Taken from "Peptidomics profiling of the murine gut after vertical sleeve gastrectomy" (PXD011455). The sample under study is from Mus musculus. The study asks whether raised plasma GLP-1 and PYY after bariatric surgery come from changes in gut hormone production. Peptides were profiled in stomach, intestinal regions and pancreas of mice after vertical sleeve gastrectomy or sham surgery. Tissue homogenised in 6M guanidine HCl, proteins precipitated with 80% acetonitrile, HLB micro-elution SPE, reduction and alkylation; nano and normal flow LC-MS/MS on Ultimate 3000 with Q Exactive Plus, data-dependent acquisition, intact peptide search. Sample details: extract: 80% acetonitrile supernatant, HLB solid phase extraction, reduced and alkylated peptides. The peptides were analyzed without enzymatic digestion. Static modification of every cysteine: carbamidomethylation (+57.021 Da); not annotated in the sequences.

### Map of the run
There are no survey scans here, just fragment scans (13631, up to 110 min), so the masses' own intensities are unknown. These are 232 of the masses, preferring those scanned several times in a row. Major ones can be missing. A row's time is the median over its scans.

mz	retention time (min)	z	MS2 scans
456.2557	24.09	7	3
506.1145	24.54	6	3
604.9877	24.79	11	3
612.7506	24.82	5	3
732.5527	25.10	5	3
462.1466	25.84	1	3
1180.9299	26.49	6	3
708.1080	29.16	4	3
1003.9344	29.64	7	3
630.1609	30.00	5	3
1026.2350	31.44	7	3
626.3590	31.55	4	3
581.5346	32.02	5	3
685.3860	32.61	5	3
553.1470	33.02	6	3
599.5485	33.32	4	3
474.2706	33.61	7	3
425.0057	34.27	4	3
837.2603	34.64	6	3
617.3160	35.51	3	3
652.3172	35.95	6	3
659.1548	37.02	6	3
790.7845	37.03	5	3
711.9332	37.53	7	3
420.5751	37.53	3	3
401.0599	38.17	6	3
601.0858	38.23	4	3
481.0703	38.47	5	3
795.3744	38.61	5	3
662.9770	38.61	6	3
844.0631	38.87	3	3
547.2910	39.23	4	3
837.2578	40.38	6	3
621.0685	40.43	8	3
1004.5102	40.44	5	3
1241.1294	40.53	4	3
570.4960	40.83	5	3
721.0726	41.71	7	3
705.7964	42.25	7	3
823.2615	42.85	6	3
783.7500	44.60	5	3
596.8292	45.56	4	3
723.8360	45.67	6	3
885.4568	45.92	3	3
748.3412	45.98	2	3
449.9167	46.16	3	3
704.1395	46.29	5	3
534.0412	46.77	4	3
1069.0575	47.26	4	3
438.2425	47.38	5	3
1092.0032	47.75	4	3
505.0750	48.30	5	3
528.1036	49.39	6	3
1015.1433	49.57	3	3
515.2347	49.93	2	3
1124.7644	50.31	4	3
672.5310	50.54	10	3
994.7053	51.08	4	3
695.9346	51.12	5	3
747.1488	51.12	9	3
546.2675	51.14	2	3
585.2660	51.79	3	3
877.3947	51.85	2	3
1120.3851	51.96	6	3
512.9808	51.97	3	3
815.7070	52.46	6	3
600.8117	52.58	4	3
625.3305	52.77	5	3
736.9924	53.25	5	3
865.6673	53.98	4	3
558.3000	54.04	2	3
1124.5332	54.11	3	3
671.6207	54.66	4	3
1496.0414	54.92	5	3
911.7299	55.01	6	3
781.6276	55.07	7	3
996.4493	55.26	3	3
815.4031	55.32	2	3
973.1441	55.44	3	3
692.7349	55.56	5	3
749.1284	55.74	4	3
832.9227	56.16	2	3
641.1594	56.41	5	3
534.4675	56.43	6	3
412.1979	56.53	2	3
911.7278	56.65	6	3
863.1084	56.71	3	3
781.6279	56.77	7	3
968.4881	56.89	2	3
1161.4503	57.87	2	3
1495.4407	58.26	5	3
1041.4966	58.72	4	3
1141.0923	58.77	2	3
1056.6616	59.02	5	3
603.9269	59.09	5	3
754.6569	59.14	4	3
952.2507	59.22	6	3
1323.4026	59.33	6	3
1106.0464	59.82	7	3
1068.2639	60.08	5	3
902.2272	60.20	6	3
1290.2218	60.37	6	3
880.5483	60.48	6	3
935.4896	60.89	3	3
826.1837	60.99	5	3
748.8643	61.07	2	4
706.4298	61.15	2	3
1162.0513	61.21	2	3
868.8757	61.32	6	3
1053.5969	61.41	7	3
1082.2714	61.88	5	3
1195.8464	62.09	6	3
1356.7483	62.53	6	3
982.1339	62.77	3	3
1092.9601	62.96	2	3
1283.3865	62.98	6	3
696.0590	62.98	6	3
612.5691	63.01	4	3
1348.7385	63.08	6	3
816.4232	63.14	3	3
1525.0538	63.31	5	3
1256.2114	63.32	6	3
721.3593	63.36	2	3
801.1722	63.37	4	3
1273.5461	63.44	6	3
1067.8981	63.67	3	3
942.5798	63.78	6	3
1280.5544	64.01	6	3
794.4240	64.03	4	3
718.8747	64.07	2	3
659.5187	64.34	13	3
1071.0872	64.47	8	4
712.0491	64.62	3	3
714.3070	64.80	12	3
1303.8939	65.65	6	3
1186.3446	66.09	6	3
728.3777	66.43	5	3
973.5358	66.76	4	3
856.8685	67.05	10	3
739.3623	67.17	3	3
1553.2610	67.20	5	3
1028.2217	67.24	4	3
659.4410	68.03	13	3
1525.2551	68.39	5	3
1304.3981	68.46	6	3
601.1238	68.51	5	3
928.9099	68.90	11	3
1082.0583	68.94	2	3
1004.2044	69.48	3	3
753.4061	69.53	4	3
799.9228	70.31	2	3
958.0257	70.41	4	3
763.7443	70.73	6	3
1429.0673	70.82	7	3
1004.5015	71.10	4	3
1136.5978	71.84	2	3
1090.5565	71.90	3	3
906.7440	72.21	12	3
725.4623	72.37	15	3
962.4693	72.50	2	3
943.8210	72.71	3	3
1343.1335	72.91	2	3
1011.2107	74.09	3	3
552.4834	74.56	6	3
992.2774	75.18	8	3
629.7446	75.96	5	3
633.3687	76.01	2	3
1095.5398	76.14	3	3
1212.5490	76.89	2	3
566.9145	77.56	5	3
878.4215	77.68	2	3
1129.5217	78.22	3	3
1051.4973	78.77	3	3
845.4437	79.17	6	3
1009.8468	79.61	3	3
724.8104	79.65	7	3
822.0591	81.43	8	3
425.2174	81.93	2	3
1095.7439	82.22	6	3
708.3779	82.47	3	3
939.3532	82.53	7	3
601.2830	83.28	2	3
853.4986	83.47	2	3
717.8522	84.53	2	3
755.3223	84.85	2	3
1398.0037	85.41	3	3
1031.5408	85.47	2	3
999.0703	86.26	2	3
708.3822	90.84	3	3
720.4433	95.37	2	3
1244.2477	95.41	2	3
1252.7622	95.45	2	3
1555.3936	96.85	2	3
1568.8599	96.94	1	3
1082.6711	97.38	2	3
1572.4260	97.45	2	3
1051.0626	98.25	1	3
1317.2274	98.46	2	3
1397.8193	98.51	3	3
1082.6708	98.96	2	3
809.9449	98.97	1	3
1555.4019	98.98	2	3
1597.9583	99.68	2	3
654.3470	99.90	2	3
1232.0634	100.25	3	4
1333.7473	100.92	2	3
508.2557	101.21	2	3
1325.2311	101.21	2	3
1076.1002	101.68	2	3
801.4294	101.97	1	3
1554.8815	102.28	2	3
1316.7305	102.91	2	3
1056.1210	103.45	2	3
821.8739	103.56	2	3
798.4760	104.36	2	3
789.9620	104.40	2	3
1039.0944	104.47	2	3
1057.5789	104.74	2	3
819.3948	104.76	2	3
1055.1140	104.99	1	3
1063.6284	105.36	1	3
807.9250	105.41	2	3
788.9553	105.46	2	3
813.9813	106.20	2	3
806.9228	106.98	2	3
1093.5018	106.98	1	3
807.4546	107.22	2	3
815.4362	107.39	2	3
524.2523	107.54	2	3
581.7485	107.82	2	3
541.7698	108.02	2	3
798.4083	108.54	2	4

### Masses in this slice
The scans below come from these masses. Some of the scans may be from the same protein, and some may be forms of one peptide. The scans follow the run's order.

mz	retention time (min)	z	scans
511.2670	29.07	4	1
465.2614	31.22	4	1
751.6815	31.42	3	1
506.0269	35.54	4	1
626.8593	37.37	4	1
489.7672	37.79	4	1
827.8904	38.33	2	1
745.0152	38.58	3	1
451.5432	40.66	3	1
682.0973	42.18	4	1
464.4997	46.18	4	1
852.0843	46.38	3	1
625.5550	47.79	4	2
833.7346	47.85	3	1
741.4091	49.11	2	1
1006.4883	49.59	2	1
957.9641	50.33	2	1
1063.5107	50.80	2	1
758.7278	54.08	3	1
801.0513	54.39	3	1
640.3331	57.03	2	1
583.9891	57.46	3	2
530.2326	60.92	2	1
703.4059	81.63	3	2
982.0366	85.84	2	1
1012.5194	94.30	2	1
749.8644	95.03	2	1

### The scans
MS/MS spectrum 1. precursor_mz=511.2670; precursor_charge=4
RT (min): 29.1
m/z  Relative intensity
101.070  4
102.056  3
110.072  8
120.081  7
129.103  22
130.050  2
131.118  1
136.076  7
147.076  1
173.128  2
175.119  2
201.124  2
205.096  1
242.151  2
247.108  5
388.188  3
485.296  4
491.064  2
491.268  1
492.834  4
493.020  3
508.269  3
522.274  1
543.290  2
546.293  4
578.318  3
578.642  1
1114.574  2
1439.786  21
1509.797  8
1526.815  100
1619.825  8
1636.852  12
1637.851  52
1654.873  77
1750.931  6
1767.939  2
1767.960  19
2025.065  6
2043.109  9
Likeliest peptide: [-17.0265]-QYLQSGSVRKGPTGDRGPR [0.90]
Protein: Collagen alpha-2(I) chain (Col1a2, Q01149)
What each peak is: 101.070 -> Q immonium, 136.076 -> Y immonium, 175.119 -> y1, 242.151 -> int LQ, 247.108 -> a2, 388.188 -> b3, 485.296 -> y4, 1439.786 -> y14, 1509.797 -> y15-NH3, 1526.815 -> y15, 1636.852 -> y16-H2O, 1637.851 -> y16-NH3, 1654.873 -> y16, 1750.931 -> y17-NH3, 1767.960 -> y17

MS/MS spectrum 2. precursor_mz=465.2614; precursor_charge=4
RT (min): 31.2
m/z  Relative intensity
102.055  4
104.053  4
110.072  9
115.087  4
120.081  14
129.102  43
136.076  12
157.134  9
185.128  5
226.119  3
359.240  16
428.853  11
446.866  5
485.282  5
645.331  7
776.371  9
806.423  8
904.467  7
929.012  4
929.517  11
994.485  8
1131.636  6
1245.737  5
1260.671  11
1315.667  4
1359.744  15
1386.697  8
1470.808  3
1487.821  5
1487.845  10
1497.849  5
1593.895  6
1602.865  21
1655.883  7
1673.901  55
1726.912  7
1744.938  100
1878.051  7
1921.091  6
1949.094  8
Likeliest peptide: IAADKVEKVKMNGDLRA [0.99]
Protein: RIKEN cDNA 5430402E10 gene (5430402E10Rik, Q9D3N5)
What each peak is: 102.055 -> E immonium, 104.053 -> M immonium, 157.134 -> a2, 185.128 -> b2, 359.240 -> y3, 645.331 -> y6, 776.371 -> y7, 904.467 -> y8, 929.517 -> precursor^2+, 1131.636 -> y10, 1260.671 -> y11, 1359.744 -> y12, 1470.808 -> y13-NH3, 1487.845 -> y13, 1602.865 -> y14, 1655.883 -> y15-H2O, 1673.901 -> y15, 1726.912 -> y16-H2O, 1744.938 -> y16

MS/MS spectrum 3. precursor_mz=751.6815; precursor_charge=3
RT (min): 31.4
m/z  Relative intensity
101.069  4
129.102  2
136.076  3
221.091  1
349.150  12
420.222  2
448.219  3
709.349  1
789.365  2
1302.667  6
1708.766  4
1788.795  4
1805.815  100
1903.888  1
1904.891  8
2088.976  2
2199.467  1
Likeliest peptide: YGQVPMCDAGEQCAVRKGAR [0.90]
Protein: Cocaine- and amphetamine-regulated transcript protein (Cartpt, P56388)
What each peak is: 136.076 -> Y immonium, 221.091 -> b2, 349.150 -> b3, 420.222 -> a4, 448.219 -> b4, 709.349 -> y13^2+, 789.365 -> y14^2+, 1302.667 -> y12, 1708.766 -> y15, 1788.795 -> y16-NH3, 1805.815 -> y16, 1904.891 -> y17

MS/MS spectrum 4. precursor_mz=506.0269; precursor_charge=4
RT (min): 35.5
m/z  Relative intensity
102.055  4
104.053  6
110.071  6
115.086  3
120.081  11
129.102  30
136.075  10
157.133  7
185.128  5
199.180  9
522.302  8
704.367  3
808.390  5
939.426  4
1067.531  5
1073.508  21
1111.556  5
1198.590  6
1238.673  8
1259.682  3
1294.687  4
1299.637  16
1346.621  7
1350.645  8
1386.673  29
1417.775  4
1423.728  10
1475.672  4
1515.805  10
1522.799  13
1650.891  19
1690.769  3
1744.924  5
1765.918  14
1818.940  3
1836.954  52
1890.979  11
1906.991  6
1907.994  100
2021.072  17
Against scan 2, this peptide measures about 163.06 Da heavier. Shared peaks include scan 2's b2. Moved by the same mass: scan 2's y3 to 522.302 (y4 here), y6 to 808.390 (y7 here), y7 to 939.426 (y8 here), y8 to 1067.531 (y9 here), y10 to 1294.687 (y11 here).
Likeliest peptide: IAADKVEKVKMNGDLRAY [0.99]
Protein: RIKEN cDNA 5430402E10 gene (5430402E10Rik, Q9D3N5)
What each peak is: 102.055 -> E immonium, 104.053 -> M immonium, 136.075 -> Y immonium, 157.133 -> a2, 185.128 -> b2, 522.302 -> y4, 808.390 -> y7, 939.426 -> y8, 1067.531 -> y9, 1294.687 -> y11, 1423.728 -> y12, 1522.799 -> y13, 1650.891 -> y14, 1765.918 -> y15, 1818.940 -> y16-H2O, 1836.954 -> y16, 1890.979 -> y17-NH3, 1907.994 -> y17, 2021.072 -> precursor

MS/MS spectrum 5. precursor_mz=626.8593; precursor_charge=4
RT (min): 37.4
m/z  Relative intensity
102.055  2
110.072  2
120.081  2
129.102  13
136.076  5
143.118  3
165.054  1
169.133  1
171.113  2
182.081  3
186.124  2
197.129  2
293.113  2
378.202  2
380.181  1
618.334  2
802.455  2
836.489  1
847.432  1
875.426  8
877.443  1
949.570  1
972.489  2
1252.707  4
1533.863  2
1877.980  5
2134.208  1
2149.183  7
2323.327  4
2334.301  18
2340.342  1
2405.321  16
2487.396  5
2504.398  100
Likeliest peptide: VAGKGETLSKAQKQELGKLVKEY [0.90]
Protein: RIKEN cDNA 5430402E10 gene (5430402E10Rik, Q9D3N5)
What each peak is: 102.055 -> E immonium, 136.076 -> Y immonium, 143.118 -> a2, 171.113 -> b2, 182.081 -> y1, 293.113 -> y2-H2O, 802.455 -> y22^3+, 836.489 -> y7, 949.570 -> y8, 1252.707 -> precursor^2+, 1533.863 -> y13, 2149.183 -> y19, 2323.327 -> b22, 2334.301 -> y21, 2405.321 -> y22, 2504.398 -> precursor

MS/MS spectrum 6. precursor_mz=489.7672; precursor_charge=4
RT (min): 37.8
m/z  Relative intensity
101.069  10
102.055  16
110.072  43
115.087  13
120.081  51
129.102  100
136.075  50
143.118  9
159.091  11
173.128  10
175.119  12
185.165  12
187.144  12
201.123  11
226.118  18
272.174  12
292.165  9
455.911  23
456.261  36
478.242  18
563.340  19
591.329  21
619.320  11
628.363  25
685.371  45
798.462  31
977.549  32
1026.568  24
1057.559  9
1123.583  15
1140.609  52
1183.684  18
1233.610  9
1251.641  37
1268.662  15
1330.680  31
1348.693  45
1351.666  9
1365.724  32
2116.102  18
Likeliest peptide: YKWIPQNDLLGHSKTR [0.98]
Protein: UDP-glucuronosyltransferase (Ugt2b34, Q8K154)
What each peak is: 110.072 -> H immonium, 136.075 -> Y immonium, 159.091 -> W immonium, 175.119 -> y1, 226.118 -> int PQ, 292.165 -> b2, 455.911 -> y12^3+, 478.242 -> b3, 591.329 -> b4, 685.371 -> y6, 798.462 -> y7, 1026.568 -> y9, 1123.583 -> y10-NH3, 1140.609 -> y10, 1251.641 -> y11-NH3, 1268.662 -> y11, 1348.693 -> y12-NH3, 1365.724 -> y12

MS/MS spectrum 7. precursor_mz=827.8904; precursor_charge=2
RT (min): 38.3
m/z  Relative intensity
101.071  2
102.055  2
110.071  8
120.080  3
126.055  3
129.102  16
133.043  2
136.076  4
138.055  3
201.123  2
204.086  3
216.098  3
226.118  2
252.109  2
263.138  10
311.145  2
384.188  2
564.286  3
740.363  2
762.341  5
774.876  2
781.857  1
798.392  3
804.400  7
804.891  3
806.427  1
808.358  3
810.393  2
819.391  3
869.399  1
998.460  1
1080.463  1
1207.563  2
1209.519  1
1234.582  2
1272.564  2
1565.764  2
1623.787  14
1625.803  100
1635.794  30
Likeliest peptide: HNVNVDESGQETNVI [0.90]
Protein: RIKEN cDNA 5430402E10 gene (5430402E10Rik, Q9D3N5)
What each peak is: 101.071 -> Q immonium, 102.055 -> E immonium, 110.071 -> H immonium, 252.109 -> b2, 564.286 -> b5, 762.341 -> b14^2+, 808.358 -> b7, 1080.463 -> b10, 1209.519 -> b11

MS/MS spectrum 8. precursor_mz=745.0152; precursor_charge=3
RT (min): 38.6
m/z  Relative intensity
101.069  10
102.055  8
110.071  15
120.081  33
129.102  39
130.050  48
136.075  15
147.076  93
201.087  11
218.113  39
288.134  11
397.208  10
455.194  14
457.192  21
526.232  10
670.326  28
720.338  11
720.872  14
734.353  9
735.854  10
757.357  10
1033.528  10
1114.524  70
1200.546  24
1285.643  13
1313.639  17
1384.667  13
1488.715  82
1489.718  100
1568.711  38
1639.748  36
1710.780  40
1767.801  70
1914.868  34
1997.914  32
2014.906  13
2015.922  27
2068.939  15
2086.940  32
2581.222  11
Likeliest peptide: RGNVAGDSKNDPPMEAAGFTAQ [0.99]
Protein: Elongation factor 1-alpha 1 (Eef1a1, P10126)
What each peak is: 102.055 -> E immonium, 120.081 -> F immonium, 130.050 -> y1-NH3, 147.076 -> y1, 201.087 -> y2-NH3, 218.113 -> y2, 455.194 -> int PPME, 526.232 -> int PPMEA, 670.326 -> b7, 720.338 -> b14^2+, 757.357 -> b8, 1114.524 -> b11, 1568.711 -> b15, 1639.748 -> b16, 1710.780 -> b17, 1767.801 -> b18, 1914.868 -> b19, 1997.914 -> b20-H2O, 2015.922 -> b20, 2068.939 -> b21-H2O, 2086.940 -> b21

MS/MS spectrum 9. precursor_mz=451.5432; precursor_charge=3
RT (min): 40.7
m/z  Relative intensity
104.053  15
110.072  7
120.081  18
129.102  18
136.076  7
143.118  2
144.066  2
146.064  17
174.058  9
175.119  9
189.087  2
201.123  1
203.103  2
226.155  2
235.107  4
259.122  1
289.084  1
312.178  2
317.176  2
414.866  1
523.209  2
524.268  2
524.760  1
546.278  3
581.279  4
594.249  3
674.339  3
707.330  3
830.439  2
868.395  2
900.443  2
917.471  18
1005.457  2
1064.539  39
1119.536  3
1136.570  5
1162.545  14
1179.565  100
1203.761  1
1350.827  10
Likeliest peptide: [+42.0106]-MDFSRQSFHR [0.99]
Protein: Keratin, type I cytoskeletal 20 (Krt20, Q9D312) (or a close relative)
What each peak is: 104.053 -> M immonium, 110.072 -> H immonium, 120.081 -> F immonium, 146.064 -> a1, 174.058 -> b1, 175.119 -> y1, 235.107 -> int FS, 289.084 -> b2, 312.178 -> y2, 546.278 -> y4, 581.279 -> y9-H2O^2+, 674.339 -> y5, 830.439 -> y6, 900.443 -> y7-NH3, 917.471 -> y7, 1064.539 -> y8, 1162.545 -> y9-NH3, 1179.565 -> y9

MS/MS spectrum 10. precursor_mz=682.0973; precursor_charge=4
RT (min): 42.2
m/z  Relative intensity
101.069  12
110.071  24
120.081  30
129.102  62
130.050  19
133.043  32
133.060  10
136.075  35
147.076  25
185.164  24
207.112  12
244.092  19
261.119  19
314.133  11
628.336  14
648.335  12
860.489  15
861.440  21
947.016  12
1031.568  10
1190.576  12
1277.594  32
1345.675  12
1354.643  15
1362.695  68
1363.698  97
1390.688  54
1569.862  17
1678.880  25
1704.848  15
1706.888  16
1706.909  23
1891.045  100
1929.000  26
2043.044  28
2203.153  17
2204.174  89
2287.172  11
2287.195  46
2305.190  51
Likeliest peptide: LVKEYNIPKENIQHLAPTDTCNQ [0.90]
Protein: RIKEN cDNA 5430402E10 gene (5430402E10Rik, Q9D3N5)
What each peak is: 110.071 -> H immonium, 130.050 -> y1-NH3, 133.043 -> C(cam) immonium, 136.075 -> Y immonium, 147.076 -> y1, 185.164 -> a2, 244.092 -> y2-NH3, 261.119 -> y2, 314.133 -> int PTD, 860.489 -> b7, 1569.862 -> b13, 1706.909 -> b14, 1891.045 -> b16, 2204.174 -> b19, 2287.195 -> b20-H2O, 2305.190 -> b20

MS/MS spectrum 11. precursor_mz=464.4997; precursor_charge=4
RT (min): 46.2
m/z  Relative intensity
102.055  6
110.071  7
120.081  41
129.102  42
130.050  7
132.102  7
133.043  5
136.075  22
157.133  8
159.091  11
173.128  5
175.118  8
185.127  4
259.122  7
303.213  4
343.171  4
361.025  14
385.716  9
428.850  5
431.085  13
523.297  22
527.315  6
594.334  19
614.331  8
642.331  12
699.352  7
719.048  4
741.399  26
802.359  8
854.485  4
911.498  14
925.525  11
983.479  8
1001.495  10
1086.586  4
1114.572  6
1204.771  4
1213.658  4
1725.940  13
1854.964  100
Likeliest peptide: [+42.0106]-SGRLWCKAIFAGYKR [0.99]
Protein: Large ribosomal subunit protein eL33 (Rpl35a, O55142)
What each peak is: 102.055 -> a1, 120.081 -> F immonium, 130.050 -> b1, 133.043 -> C(cam) immonium, 136.075 -> Y immonium, 157.133 -> int AI-CO, 159.091 -> W immonium, 175.118 -> y1, 185.127 -> int AI, 303.213 -> y2, 343.171 -> b3, 523.297 -> y4, 527.315 -> y9^2+, 594.334 -> y5, 642.331 -> b5, 741.399 -> y6, 802.359 -> b6, 854.485 -> y7, 925.525 -> y8, 983.479 -> b8-H2O, 1001.495 -> b8, 1086.586 -> a9, 1114.572 -> b9, 1213.658 -> y10, 1725.940 -> y14, 1854.964 -> precursor

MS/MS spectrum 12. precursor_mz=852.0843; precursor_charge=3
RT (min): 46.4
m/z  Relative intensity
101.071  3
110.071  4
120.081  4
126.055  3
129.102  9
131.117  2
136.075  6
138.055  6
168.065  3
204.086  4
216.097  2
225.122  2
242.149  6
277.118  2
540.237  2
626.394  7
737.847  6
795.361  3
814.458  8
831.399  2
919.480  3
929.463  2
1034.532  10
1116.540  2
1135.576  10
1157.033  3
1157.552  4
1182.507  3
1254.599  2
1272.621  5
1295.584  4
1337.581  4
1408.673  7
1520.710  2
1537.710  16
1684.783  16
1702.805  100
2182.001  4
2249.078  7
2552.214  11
Likeliest peptide: LQMGTNRGASQAGM[+15.9949]TGYGMPRQIL [0.90]
Protein: Transgelin-2 (Tagln2, Q9WVA4)
What each peak is: 101.071 -> Q immonium, 136.075 -> Y immonium, 216.097 -> int GAS, 225.122 -> b2-NH3, 242.149 -> b2, 626.394 -> y5, 814.458 -> y7, 929.463 -> b9, 1034.532 -> y9, 1135.576 -> y10, 1157.033 -> y22^2+, 1254.599 -> b13-H2O, 1272.621 -> b13, 1520.710 -> b15, 2182.001 -> b21, 2249.078 -> y22-CH4SO

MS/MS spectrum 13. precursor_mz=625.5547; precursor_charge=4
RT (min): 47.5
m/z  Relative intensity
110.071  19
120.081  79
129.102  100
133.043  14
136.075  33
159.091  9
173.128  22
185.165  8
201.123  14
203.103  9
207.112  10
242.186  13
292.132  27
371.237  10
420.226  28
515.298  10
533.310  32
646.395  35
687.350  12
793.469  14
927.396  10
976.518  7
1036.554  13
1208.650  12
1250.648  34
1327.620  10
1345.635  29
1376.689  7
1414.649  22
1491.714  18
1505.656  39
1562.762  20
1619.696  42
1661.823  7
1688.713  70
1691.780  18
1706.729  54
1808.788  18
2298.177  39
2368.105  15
Likeliest peptide: IGKLCDCPRGTSCNSFLLKCL [0.98]
Protein: Cocaine- and amphetamine-regulated transcript protein (Cartpt, P56388)
What each peak is: 120.081 -> F immonium, 133.043 -> C(cam) immonium, 242.186 -> int KL, 292.132 -> y2, 420.226 -> y3, 515.298 -> y4-H2O, 533.310 -> y4, 646.395 -> y5, 687.350 -> b6, 793.469 -> y6, 927.396 -> b16^2+, 976.518 -> y8-H2O, 1327.620 -> b12-H2O, 1345.635 -> b12, 1505.656 -> b13, 1619.696 -> b14, 1688.713 -> b15-H2O, 1706.729 -> b15, 2368.105 -> b20

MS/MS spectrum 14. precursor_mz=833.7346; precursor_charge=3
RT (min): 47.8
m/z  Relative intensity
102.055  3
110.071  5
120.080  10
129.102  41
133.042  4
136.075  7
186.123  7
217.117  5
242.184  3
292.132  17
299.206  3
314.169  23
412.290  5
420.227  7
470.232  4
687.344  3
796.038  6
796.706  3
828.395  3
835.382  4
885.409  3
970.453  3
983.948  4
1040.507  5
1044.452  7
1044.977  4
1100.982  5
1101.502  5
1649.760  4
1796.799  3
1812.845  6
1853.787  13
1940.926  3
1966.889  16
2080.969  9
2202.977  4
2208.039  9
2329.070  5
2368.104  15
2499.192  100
The same neutral mass as scan 13, at another charge and at about the same time. Recurring here: scan 13's b6, b20, y2 and y3.
Likeliest peptide: IGKLCDCPRGTSCNSFLLKCL [0.90]
Protein: Cocaine- and amphetamine-regulated transcript protein (Cartpt, P56388)
What each peak is: 120.080 -> F immonium, 133.042 -> C(cam) immonium, 292.132 -> y2, 299.206 -> b3, 412.290 -> b4, 420.227 -> y3, 687.344 -> b6, 796.038 -> y20^3+, 983.948 -> b17^2+, 1040.507 -> b18^2+, 1044.452 -> y17^2+, 1100.982 -> y18^2+, 1812.845 -> y15, 1853.787 -> b16, 1966.889 -> b17, 2208.039 -> b19, 2329.070 -> y19, 2368.104 -> b20, 2499.192 -> precursor

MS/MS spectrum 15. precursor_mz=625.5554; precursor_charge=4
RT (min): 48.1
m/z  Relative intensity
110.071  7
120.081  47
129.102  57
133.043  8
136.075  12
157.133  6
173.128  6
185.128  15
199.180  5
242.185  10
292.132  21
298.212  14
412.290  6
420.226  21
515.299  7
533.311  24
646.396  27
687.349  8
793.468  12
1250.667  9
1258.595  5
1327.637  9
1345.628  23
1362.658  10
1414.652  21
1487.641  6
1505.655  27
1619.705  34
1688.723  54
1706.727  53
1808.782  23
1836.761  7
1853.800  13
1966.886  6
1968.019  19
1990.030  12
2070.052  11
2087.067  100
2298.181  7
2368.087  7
Same precursor as scan 13. Recurring here: that scan's b14, b15, b20, y2, y3, y4, y5 and y6.
Likeliest peptide: IGKLCDCPRGTSCNSFLLKCL [0.99]
Protein: Cocaine- and amphetamine-regulated transcript protein (Cartpt, P56388)
What each peak is: 120.081 -> F immonium, 133.043 -> C(cam) immonium, 242.185 -> int KL, 292.132 -> y2, 412.290 -> b4, 420.226 -> y3, 515.299 -> y4-H2O, 533.311 -> y4, 646.396 -> y5, 687.349 -> b6, 793.468 -> y6, 1258.595 -> b11, 1327.637 -> b12-H2O, 1345.628 -> b12, 1487.641 -> b13-H2O, 1505.655 -> b13, 1619.705 -> b14, 1688.723 -> b15-H2O, 1706.727 -> b15, 1836.761 -> b16-NH3, 1853.800 -> b16, 1966.886 -> b17, 2368.087 -> b20

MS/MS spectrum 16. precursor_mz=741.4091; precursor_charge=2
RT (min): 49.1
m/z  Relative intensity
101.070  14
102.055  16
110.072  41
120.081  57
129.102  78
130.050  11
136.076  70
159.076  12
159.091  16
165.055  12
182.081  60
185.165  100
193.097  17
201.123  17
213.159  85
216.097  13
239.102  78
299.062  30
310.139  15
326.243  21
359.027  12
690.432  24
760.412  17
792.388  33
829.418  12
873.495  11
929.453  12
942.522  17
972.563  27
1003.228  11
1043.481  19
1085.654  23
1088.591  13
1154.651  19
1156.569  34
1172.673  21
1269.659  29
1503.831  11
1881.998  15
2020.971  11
Likeliest peptide: VIILNHPGQISAGY [0.99]
Protein: Elongation factor 1-alpha 1 (Eef1a1, P10126) (or a close relative)
What each peak is: 101.070 -> Q immonium, 110.072 -> H immonium, 136.076 -> Y immonium, 159.076 -> int SA, 182.081 -> y1, 185.165 -> a2, 201.123 -> int IS, 213.159 -> b2, 216.097 -> int SAG, 239.102 -> y2, 310.139 -> y3, 326.243 -> b3, 690.432 -> b6, 792.388 -> y8, 929.453 -> y9, 972.563 -> b9, 1043.481 -> y10, 1085.654 -> b10, 1154.651 -> b11-H2O, 1156.569 -> y11, 1172.673 -> b11, 1269.659 -> y12

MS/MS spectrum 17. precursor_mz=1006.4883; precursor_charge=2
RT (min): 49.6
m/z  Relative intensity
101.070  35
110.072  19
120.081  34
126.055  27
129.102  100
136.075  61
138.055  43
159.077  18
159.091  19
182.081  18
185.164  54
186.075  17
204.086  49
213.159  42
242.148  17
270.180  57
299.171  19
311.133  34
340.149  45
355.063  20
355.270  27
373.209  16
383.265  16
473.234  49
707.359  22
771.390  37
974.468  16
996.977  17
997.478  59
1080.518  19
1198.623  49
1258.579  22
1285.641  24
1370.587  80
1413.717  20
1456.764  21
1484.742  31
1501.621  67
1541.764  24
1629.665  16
Likeliest peptide: VIGLQMGTNRGASQAGMTGY [0.99]
Protein: Transgelin-2 (Tagln2, Q9WVA4)
What each peak is: 101.070 -> Q immonium, 136.075 -> Y immonium, 159.077 -> int GT, 182.081 -> y1, 185.164 -> a2, 213.159 -> b2, 242.148 -> int LQ, 270.180 -> b3, 299.171 -> int GLQ, 340.149 -> y3, 355.270 -> a4, 383.265 -> b4, 707.359 -> b14^2+, 771.390 -> b16^2+, 997.478 -> precursor-H2O^2+, 1198.623 -> b12, 1285.641 -> b13, 1370.587 -> y14, 1413.717 -> b14, 1456.764 -> a15, 1484.742 -> b15, 1501.621 -> y15, 1541.764 -> b16

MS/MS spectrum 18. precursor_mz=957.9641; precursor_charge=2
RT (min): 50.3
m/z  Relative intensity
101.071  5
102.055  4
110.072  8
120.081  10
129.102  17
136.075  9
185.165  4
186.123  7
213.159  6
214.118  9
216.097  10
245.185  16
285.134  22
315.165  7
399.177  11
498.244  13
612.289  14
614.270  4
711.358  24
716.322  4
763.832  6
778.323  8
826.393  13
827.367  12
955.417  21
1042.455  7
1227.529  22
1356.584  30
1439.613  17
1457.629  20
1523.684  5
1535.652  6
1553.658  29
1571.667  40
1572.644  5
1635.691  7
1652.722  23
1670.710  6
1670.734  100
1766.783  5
Likeliest peptide: FHNVNVDESGQETNVIL [0.99]
Protein: RIKEN cDNA 5430402E10 gene (5430402E10Rik, Q9D3N5)
What each peak is: 101.071 -> Q immonium, 102.055 -> E immonium, 110.072 -> H immonium, 120.081 -> F immonium, 185.165 -> int VI-CO, 186.123 -> int NV-CO, 213.159 -> int VI, 214.118 -> int NV, 216.097 -> int TN, 245.185 -> y2, 285.134 -> b2, 315.165 -> int TNV, 399.177 -> b3, 498.244 -> b4, 612.289 -> b5, 614.270 -> b11^2+, 711.358 -> b6, 826.393 -> b7, 827.367 -> b15-NH3^2+, 955.417 -> b8, 1042.455 -> b9, 1227.529 -> b11, 1356.584 -> b12, 1439.613 -> b13-H2O, 1457.629 -> b13, 1553.658 -> b14-H2O, 1571.667 -> b14, 1652.722 -> b15-H2O, 1670.734 -> b15, 1766.783 -> b16-NH3

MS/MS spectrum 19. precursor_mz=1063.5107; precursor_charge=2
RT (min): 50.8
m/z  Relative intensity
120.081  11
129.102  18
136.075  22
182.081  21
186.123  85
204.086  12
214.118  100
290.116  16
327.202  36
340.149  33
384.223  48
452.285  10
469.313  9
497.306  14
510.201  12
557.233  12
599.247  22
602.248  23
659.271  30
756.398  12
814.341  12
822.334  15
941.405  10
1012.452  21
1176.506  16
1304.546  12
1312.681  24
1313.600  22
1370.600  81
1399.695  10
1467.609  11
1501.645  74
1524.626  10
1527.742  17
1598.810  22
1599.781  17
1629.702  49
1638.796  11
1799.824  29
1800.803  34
Relative to scan 17, this peptide measures about 114.04 Da heavier. The peaks in common include scan 17's y1, y3, y14 and y15. Moved by the same mass: scan 17's b2 to 327.202 (b3 here), b3 to 384.223 (b4 here), b4 to 497.306 (b5 here), b12 to 1312.681 (b13 here), b13 to 1399.695 (b14 here).
Likeliest peptide: NVIGLQMGTNRGASQAGMTGY [0.99]
Protein: Transgelin-2 (Tagln2, Q9WVA4)
What each peak is: 136.075 -> Y immonium, 182.081 -> y1, 186.123 -> a2, 214.118 -> b2, 290.116 -> int MGT, 327.202 -> b3, 340.149 -> y3, 384.223 -> b4, 469.313 -> a5, 497.306 -> b5, 510.201 -> y5-H2O, 599.247 -> y6, 756.398 -> b7, 814.341 -> y8, 1312.681 -> b13, 1313.600 -> y13, 1370.600 -> y14, 1399.695 -> b14, 1501.645 -> y15, 1527.742 -> b15, 1598.810 -> b16, 1629.702 -> y16, 1638.796 -> b17-NH3, 1799.824 -> y18

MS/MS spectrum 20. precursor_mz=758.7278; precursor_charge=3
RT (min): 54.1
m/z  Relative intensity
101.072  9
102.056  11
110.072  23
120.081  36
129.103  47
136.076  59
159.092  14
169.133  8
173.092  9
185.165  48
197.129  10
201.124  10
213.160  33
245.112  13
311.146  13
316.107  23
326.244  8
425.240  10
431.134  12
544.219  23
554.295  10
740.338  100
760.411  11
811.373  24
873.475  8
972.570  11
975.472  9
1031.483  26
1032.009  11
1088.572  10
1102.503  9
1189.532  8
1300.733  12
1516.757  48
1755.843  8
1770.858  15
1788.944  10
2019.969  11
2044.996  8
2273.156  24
Against scan 16, the neutral mass is about 792.36 Da heavier. Shared peaks include that scan's b2, b3 and b9. Moved by the same mass: that scan's y3 to 1102.503 (y10 here).
Likeliest peptide: VIILNHPGQISAGYAPVLDCH [0.99]
Protein: Elongation factor 1-alpha 1 (Eef1a1, P10126)
What each peak is: 101.072 -> Q immonium, 110.072 -> H immonium, 136.076 -> Y immonium, 169.133 -> int PV-CO, 185.165 -> a2, 197.129 -> int PV, 201.124 -> int IS, 213.160 -> b2, 316.107 -> y2, 326.244 -> b3, 425.240 -> int PVLD, 431.134 -> y3, 544.219 -> y4, 554.295 -> int PGQISA, 740.338 -> y6, 811.373 -> y7, 972.570 -> b9, 1102.503 -> y10, 1189.532 -> y11, 1300.733 -> b13, 2044.996 -> y19-NH3

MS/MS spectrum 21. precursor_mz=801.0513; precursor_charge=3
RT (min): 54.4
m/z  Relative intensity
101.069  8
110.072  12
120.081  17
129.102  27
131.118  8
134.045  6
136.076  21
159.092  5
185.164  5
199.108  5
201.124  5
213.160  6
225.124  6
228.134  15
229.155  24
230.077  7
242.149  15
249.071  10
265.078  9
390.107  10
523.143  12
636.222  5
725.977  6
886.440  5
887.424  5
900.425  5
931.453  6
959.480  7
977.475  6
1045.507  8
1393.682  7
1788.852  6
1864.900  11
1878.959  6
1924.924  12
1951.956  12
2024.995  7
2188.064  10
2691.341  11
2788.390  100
Likeliest peptide: IQQDTKGDYQKALLYLCGGDD [0.90]
Protein: Annexin A2 (Anxa2, P07356)
What each peak is: 101.069 -> Q immonium, 134.045 -> y1, 136.076 -> Y immonium, 225.124 -> b2-NH3, 242.149 -> b2, 249.071 -> y2, 523.143 -> y5, 636.222 -> y6, 886.440 -> b8, 1878.959 -> b16

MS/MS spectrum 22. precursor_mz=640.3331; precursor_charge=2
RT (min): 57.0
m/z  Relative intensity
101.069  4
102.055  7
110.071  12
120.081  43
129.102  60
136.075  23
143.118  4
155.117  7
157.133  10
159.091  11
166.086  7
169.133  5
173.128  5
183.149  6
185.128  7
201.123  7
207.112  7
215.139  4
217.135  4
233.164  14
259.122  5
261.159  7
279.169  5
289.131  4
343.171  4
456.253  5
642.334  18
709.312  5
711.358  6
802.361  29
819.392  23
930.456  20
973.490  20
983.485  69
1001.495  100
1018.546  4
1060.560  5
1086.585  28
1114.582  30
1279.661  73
Against scan 11, this peptide measures about 575.32 Da lighter. The peaks in common include scan 11's b3, b5, b6, b8 and b9. Moved by the same mass: scan 11's y6 to 166.086 (y1 here), y7 to 279.169 (y2 here).
Likeliest peptide: [+42.0106]-SGRLWCKAIF [0.98]
Protein: Large ribosomal subunit protein eL33 (Rpl35a, O55142)
What each peak is: 102.055 -> a1, 120.081 -> F immonium, 157.133 -> int AI-CO, 159.091 -> W immonium, 166.086 -> y1, 185.128 -> int AI, 261.159 -> y2-H2O, 279.169 -> y2, 289.131 -> int CK, 343.171 -> b3, 456.253 -> b4, 642.334 -> b5, 802.361 -> b6, 930.456 -> b7, 983.485 -> b8-H2O, 1001.495 -> b8, 1086.585 -> a9, 1114.582 -> b9, 1279.661 -> precursor

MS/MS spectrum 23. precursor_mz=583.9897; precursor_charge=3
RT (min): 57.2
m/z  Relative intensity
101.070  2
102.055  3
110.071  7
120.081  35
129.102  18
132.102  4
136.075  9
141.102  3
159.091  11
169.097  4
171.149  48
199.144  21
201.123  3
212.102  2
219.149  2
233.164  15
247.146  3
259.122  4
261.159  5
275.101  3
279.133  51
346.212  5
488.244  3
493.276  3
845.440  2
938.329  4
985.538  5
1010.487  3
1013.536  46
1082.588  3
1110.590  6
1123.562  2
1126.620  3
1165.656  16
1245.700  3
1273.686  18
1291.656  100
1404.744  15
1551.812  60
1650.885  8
Likeliest peptide: VVFLPALCRKMGVPY [0.99]
Protein: Large ribosomal subunit protein eL8 (Rpl7a, P12970)
What each peak is: 120.081 -> F immonium, 136.075 -> Y immonium, 141.102 -> int PA-CO, 169.097 -> int PA, 171.149 -> a2, 199.144 -> b2, 233.164 -> int FL-CO, 261.159 -> int FL, 279.133 -> y2, 346.212 -> b3, 1010.487 -> y8, 1123.562 -> y9, 1291.656 -> y11, 1404.744 -> y12, 1551.812 -> y13, 1650.885 -> y14

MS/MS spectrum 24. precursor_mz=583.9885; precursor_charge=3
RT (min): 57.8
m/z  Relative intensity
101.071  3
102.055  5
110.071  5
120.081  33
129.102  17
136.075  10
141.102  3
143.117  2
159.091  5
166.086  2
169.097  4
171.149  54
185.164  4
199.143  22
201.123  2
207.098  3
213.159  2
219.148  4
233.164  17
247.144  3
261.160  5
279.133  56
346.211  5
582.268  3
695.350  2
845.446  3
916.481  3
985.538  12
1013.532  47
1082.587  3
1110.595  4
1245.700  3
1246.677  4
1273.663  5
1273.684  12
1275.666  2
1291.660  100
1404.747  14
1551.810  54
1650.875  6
Same precursor as scan 23. Recurring here: scan 23's b2, b3, y2, y11, y12, y13 and y14.
Likeliest peptide: VVFLPALCRKMGVPY [0.90]
Protein: Large ribosomal subunit protein eL8 (Rpl7a, P12970)
What each peak is: 120.081 -> F immonium, 136.075 -> Y immonium, 141.102 -> int PA-CO, 169.097 -> int PA, 171.149 -> a2, 199.143 -> b2, 219.148 -> int VF-CO, 233.164 -> int FL-CO, 247.144 -> int VF, 261.160 -> int FL, 279.133 -> y2, 346.211 -> b3, 1291.660 -> y11, 1404.747 -> y12, 1551.810 -> y13, 1650.875 -> y14

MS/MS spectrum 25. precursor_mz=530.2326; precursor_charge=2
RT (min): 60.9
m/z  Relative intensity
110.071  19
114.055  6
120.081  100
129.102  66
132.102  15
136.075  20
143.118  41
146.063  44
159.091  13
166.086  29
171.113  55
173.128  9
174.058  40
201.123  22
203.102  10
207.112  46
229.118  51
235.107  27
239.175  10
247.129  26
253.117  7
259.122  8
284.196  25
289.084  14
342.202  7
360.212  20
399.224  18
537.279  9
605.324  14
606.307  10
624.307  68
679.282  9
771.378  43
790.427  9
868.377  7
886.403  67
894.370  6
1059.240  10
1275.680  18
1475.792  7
Relative to scan 9, the neutral mass is about 293.16 Da lighter. Shared peaks include that scan's b1 and b2. Moved by the same mass: that scan's y4 to 253.117 (y2 here), y6 to 537.279 (y4 here), y7 to 624.307 (y5 here), y8 to 771.378 (y6 here), y9 to 886.403 (y7 here).
Likeliest peptide: [+42.0106]-MDFSRQSF [0.99]
Protein: Keratin, type I cytoskeletal 20 (Krt20, Q9D312) (or a close relative)
What each peak is: 120.081 -> F immonium, 146.063 -> a1, 166.086 -> y1, 174.058 -> b1, 235.107 -> y2-H2O, 253.117 -> y2, 289.084 -> b2, 537.279 -> y4, 606.307 -> y5-H2O, 624.307 -> y5, 679.282 -> b5, 771.378 -> y6, 886.403 -> y7, 894.370 -> b7

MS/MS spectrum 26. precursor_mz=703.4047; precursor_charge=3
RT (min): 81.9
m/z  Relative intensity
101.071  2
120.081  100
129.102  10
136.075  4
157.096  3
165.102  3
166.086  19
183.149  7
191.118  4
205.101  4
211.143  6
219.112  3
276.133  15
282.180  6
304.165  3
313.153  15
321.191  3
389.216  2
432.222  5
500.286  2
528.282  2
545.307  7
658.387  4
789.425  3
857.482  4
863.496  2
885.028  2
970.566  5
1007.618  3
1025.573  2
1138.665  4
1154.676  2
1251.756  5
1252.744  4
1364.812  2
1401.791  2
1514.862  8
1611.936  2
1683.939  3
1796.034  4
Likeliest peptide: GVFQILMKNKELIPLAFF [0.99]
Protein: Normal mucosa of esophagus-specific gene 1 protein (Nmes1, Q810Q5)
What each peak is: 101.071 -> Q immonium, 120.081 -> F immonium, 129.102 -> a2, 157.096 -> b2, 166.086 -> y1, 183.149 -> int IP-CO, 191.118 -> int AF-CO, 211.143 -> int IP, 219.112 -> int AF, 276.133 -> int FQ, 282.180 -> int PLA, 304.165 -> b3, 313.153 -> y2, 389.216 -> int FQI, 432.222 -> b4, 528.282 -> b5-NH3, 545.307 -> b5, 658.387 -> b6, 789.425 -> b7, 1401.791 -> b12, 1514.862 -> b13, 1611.936 -> b14, 1796.034 -> b16

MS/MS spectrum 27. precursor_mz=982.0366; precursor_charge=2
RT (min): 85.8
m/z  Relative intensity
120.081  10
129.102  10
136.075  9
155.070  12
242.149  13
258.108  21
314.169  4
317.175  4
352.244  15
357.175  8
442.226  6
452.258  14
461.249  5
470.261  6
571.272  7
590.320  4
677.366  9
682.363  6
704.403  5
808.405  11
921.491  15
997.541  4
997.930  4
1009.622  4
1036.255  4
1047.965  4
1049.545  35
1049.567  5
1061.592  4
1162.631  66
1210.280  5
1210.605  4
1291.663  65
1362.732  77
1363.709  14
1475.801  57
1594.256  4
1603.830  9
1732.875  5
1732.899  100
Likeliest peptide: [-17.0265]-QLRAPGAMLQIEALQEVL [0.99]
Protein: Cocaine- and amphetamine-regulated transcript protein (Cartpt, P56388)
What each peak is: 242.149 -> int LQ, 258.108 -> int QE, 314.169 -> int IEA, 357.175 -> int QEV, 442.226 -> int QIEA, 452.258 -> b4, 461.249 -> b9^2+, 470.261 -> y4-H2O, 677.366 -> b7, 808.405 -> b8, 921.491 -> b9, 1049.567 -> b10, 1162.631 -> b11, 1291.663 -> b12, 1362.732 -> b13, 1475.801 -> b14, 1603.830 -> b15, 1732.899 -> b16

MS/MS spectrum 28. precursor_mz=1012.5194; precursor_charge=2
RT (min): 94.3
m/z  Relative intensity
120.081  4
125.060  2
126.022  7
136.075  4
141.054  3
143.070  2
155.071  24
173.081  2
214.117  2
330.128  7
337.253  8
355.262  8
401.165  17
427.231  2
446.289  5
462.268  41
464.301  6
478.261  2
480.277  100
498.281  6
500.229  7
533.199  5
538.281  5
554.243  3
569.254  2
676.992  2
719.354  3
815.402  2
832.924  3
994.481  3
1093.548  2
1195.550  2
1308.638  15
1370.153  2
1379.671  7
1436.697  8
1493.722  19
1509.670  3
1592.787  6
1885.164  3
Likeliest peptide: [+42.0106]-TDAAVSFAKDFLAGGVAAAIS [0.90]
Protein: ADP/ATP translocase 2 (Slc25a5, P51881)
What each peak is: 120.081 -> F immonium, 214.117 -> int GGV, 330.128 -> b3, 401.165 -> b4, 500.229 -> b5, 569.254 -> b6-H2O, 1195.550 -> b11, 1308.638 -> b12, 1379.671 -> b13, 1436.697 -> b14, 1493.722 -> b15, 1592.787 -> b16

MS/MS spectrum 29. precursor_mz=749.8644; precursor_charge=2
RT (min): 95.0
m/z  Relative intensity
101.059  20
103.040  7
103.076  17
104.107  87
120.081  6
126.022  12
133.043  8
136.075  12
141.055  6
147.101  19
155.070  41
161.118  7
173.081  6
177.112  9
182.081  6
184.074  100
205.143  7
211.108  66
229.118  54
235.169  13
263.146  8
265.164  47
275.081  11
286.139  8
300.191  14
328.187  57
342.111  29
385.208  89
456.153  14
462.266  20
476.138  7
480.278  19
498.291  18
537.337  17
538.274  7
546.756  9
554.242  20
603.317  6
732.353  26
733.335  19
Likeliest peptide: [+42.0106]-SVVGIDLGFLNCY [0.99]
Protein: Heat shock 70 kDa protein 4L (Hspa4l, P48722)
What each peak is: 120.081 -> F immonium, 133.043 -> C(cam) immonium, 136.075 -> Y immonium, 182.081 -> y1, 211.108 -> b2-H2O, 229.118 -> b2, 275.081 -> int NC, 286.139 -> int GID, 300.191 -> a3, 328.187 -> b3, 342.111 -> y2, 385.208 -> b4, 456.153 -> y3, 480.278 -> b5-H2O, 498.291 -> b5

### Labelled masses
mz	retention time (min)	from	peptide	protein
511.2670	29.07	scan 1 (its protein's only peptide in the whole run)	[-17.0265]-QYLQSGSVRKGPTGDRGPR	Col1a2 (rests on one peptide)
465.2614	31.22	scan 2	IAADKVEKVKMNGDLRA	RIKEN cDNA 5430402E10 gene (Q9D3N5)
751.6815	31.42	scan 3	YGQVPMCDAGEQCAVRKGAR	Cartpt
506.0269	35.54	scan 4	IAADKVEKVKMNGDLRAY	RIKEN cDNA 5430402E10 gene (Q9D3N5)
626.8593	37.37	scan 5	VAGKGETLSKAQKQELGKLVKEY	RIKEN cDNA 5430402E10 gene (Q9D3N5)
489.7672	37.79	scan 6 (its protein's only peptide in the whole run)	YKWIPQNDLLGHSKTR	Ugt2b34 (rests on one peptide)
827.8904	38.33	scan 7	HNVNVDESGQETNVI	RIKEN cDNA 5430402E10 gene (Q9D3N5)
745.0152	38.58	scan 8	RGNVAGDSKNDPPMEAAGFTAQ	Eef1a1
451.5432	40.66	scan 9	[+42.0106]-MDFSRQSFHR	Krt20 (or a close relative)
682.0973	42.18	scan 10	LVKEYNIPKENIQHLAPTDTCNQ	RIKEN cDNA 5430402E10 gene (Q9D3N5)
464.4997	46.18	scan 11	[+42.0106]-SGRLWCKAIFAGYKR	Rpl35a
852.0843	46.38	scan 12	LQMGTNRGASQAGM[+15.9949]TGYGMPRQIL	Tagln2
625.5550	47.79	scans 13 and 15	IGKLCDCPRGTSCNSFLLKCL	Cartpt
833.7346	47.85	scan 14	IGKLCDCPRGTSCNSFLLKCL	Cartpt
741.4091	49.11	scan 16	VIILNHPGQISAGY	Eef1a1 (or a close relative)
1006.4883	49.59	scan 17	VIGLQMGTNRGASQAGMTGY	Tagln2
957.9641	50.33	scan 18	FHNVNVDESGQETNVIL	RIKEN cDNA 5430402E10 gene (Q9D3N5)
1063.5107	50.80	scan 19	NVIGLQMGTNRGASQAGMTGY	Tagln2
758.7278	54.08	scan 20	VIILNHPGQISAGYAPVLDCH	Eef1a1
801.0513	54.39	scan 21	IQQDTKGDYQKALLYLCGGDD	Anxa2
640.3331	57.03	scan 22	[+42.0106]-SGRLWCKAIF	Rpl35a
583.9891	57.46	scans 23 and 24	VVFLPALCRKMGVPY	Rpl7a
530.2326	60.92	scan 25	[+42.0106]-MDFSRQSF	Krt20 (or a close relative)
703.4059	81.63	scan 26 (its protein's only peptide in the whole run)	GVFQILMKNKELIPLAFF	Nmes1 (rests on one peptide)
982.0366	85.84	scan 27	[-17.0265]-QLRAPGAMLQIEALQEVL	Cartpt
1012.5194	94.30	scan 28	[+42.0106]-TDAAVSFAKDFLAGGVAAAIS	Slc25a5
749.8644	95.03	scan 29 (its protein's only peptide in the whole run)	[+42.0106]-SVVGIDLGFLNCY	Hspa4l (rests on one peptide)

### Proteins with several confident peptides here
- Scans 2, 4, 5, 7, 10 and 18: 6 peptides of RIKEN cDNA 5430402E10 gene (5430402E10Rik, Q9D3N5). These scans cover residues 37-54 and 116-173 of its 173 residues.
- Scans 3, 13, 14, 15 and 27: 3 peptides of Cocaine- and amphetamine-regulated transcript protein (Cartpt, P56388). These scans cover residues 57-74 and 89-129 of its 129 residues.
- Scans 8, 16 and 20: 3 peptides of Elongation factor 1-alpha 1 (Eef1a1, P10126). These scans cover residues 322-364 of its 462 residues. 1 of the peptides could also come from a close relative.
- Scans 9 and 25: 2 peptides of Keratin, type I cytoskeletal 20 (Krt20, Q9D312). These scans cover residues 1-10 of its 431 residues.
- Scans 11 and 22: 2 peptides of Large ribosomal subunit protein eL33 (Rpl35a, O55142). These scans cover residues 2-16 of its 110 residues.
- Scans 12, 17 and 19: 3 peptides of Transgelin-2 (Tagln2, Q9WVA4). These scans cover residues 172-199 of its 199 residues.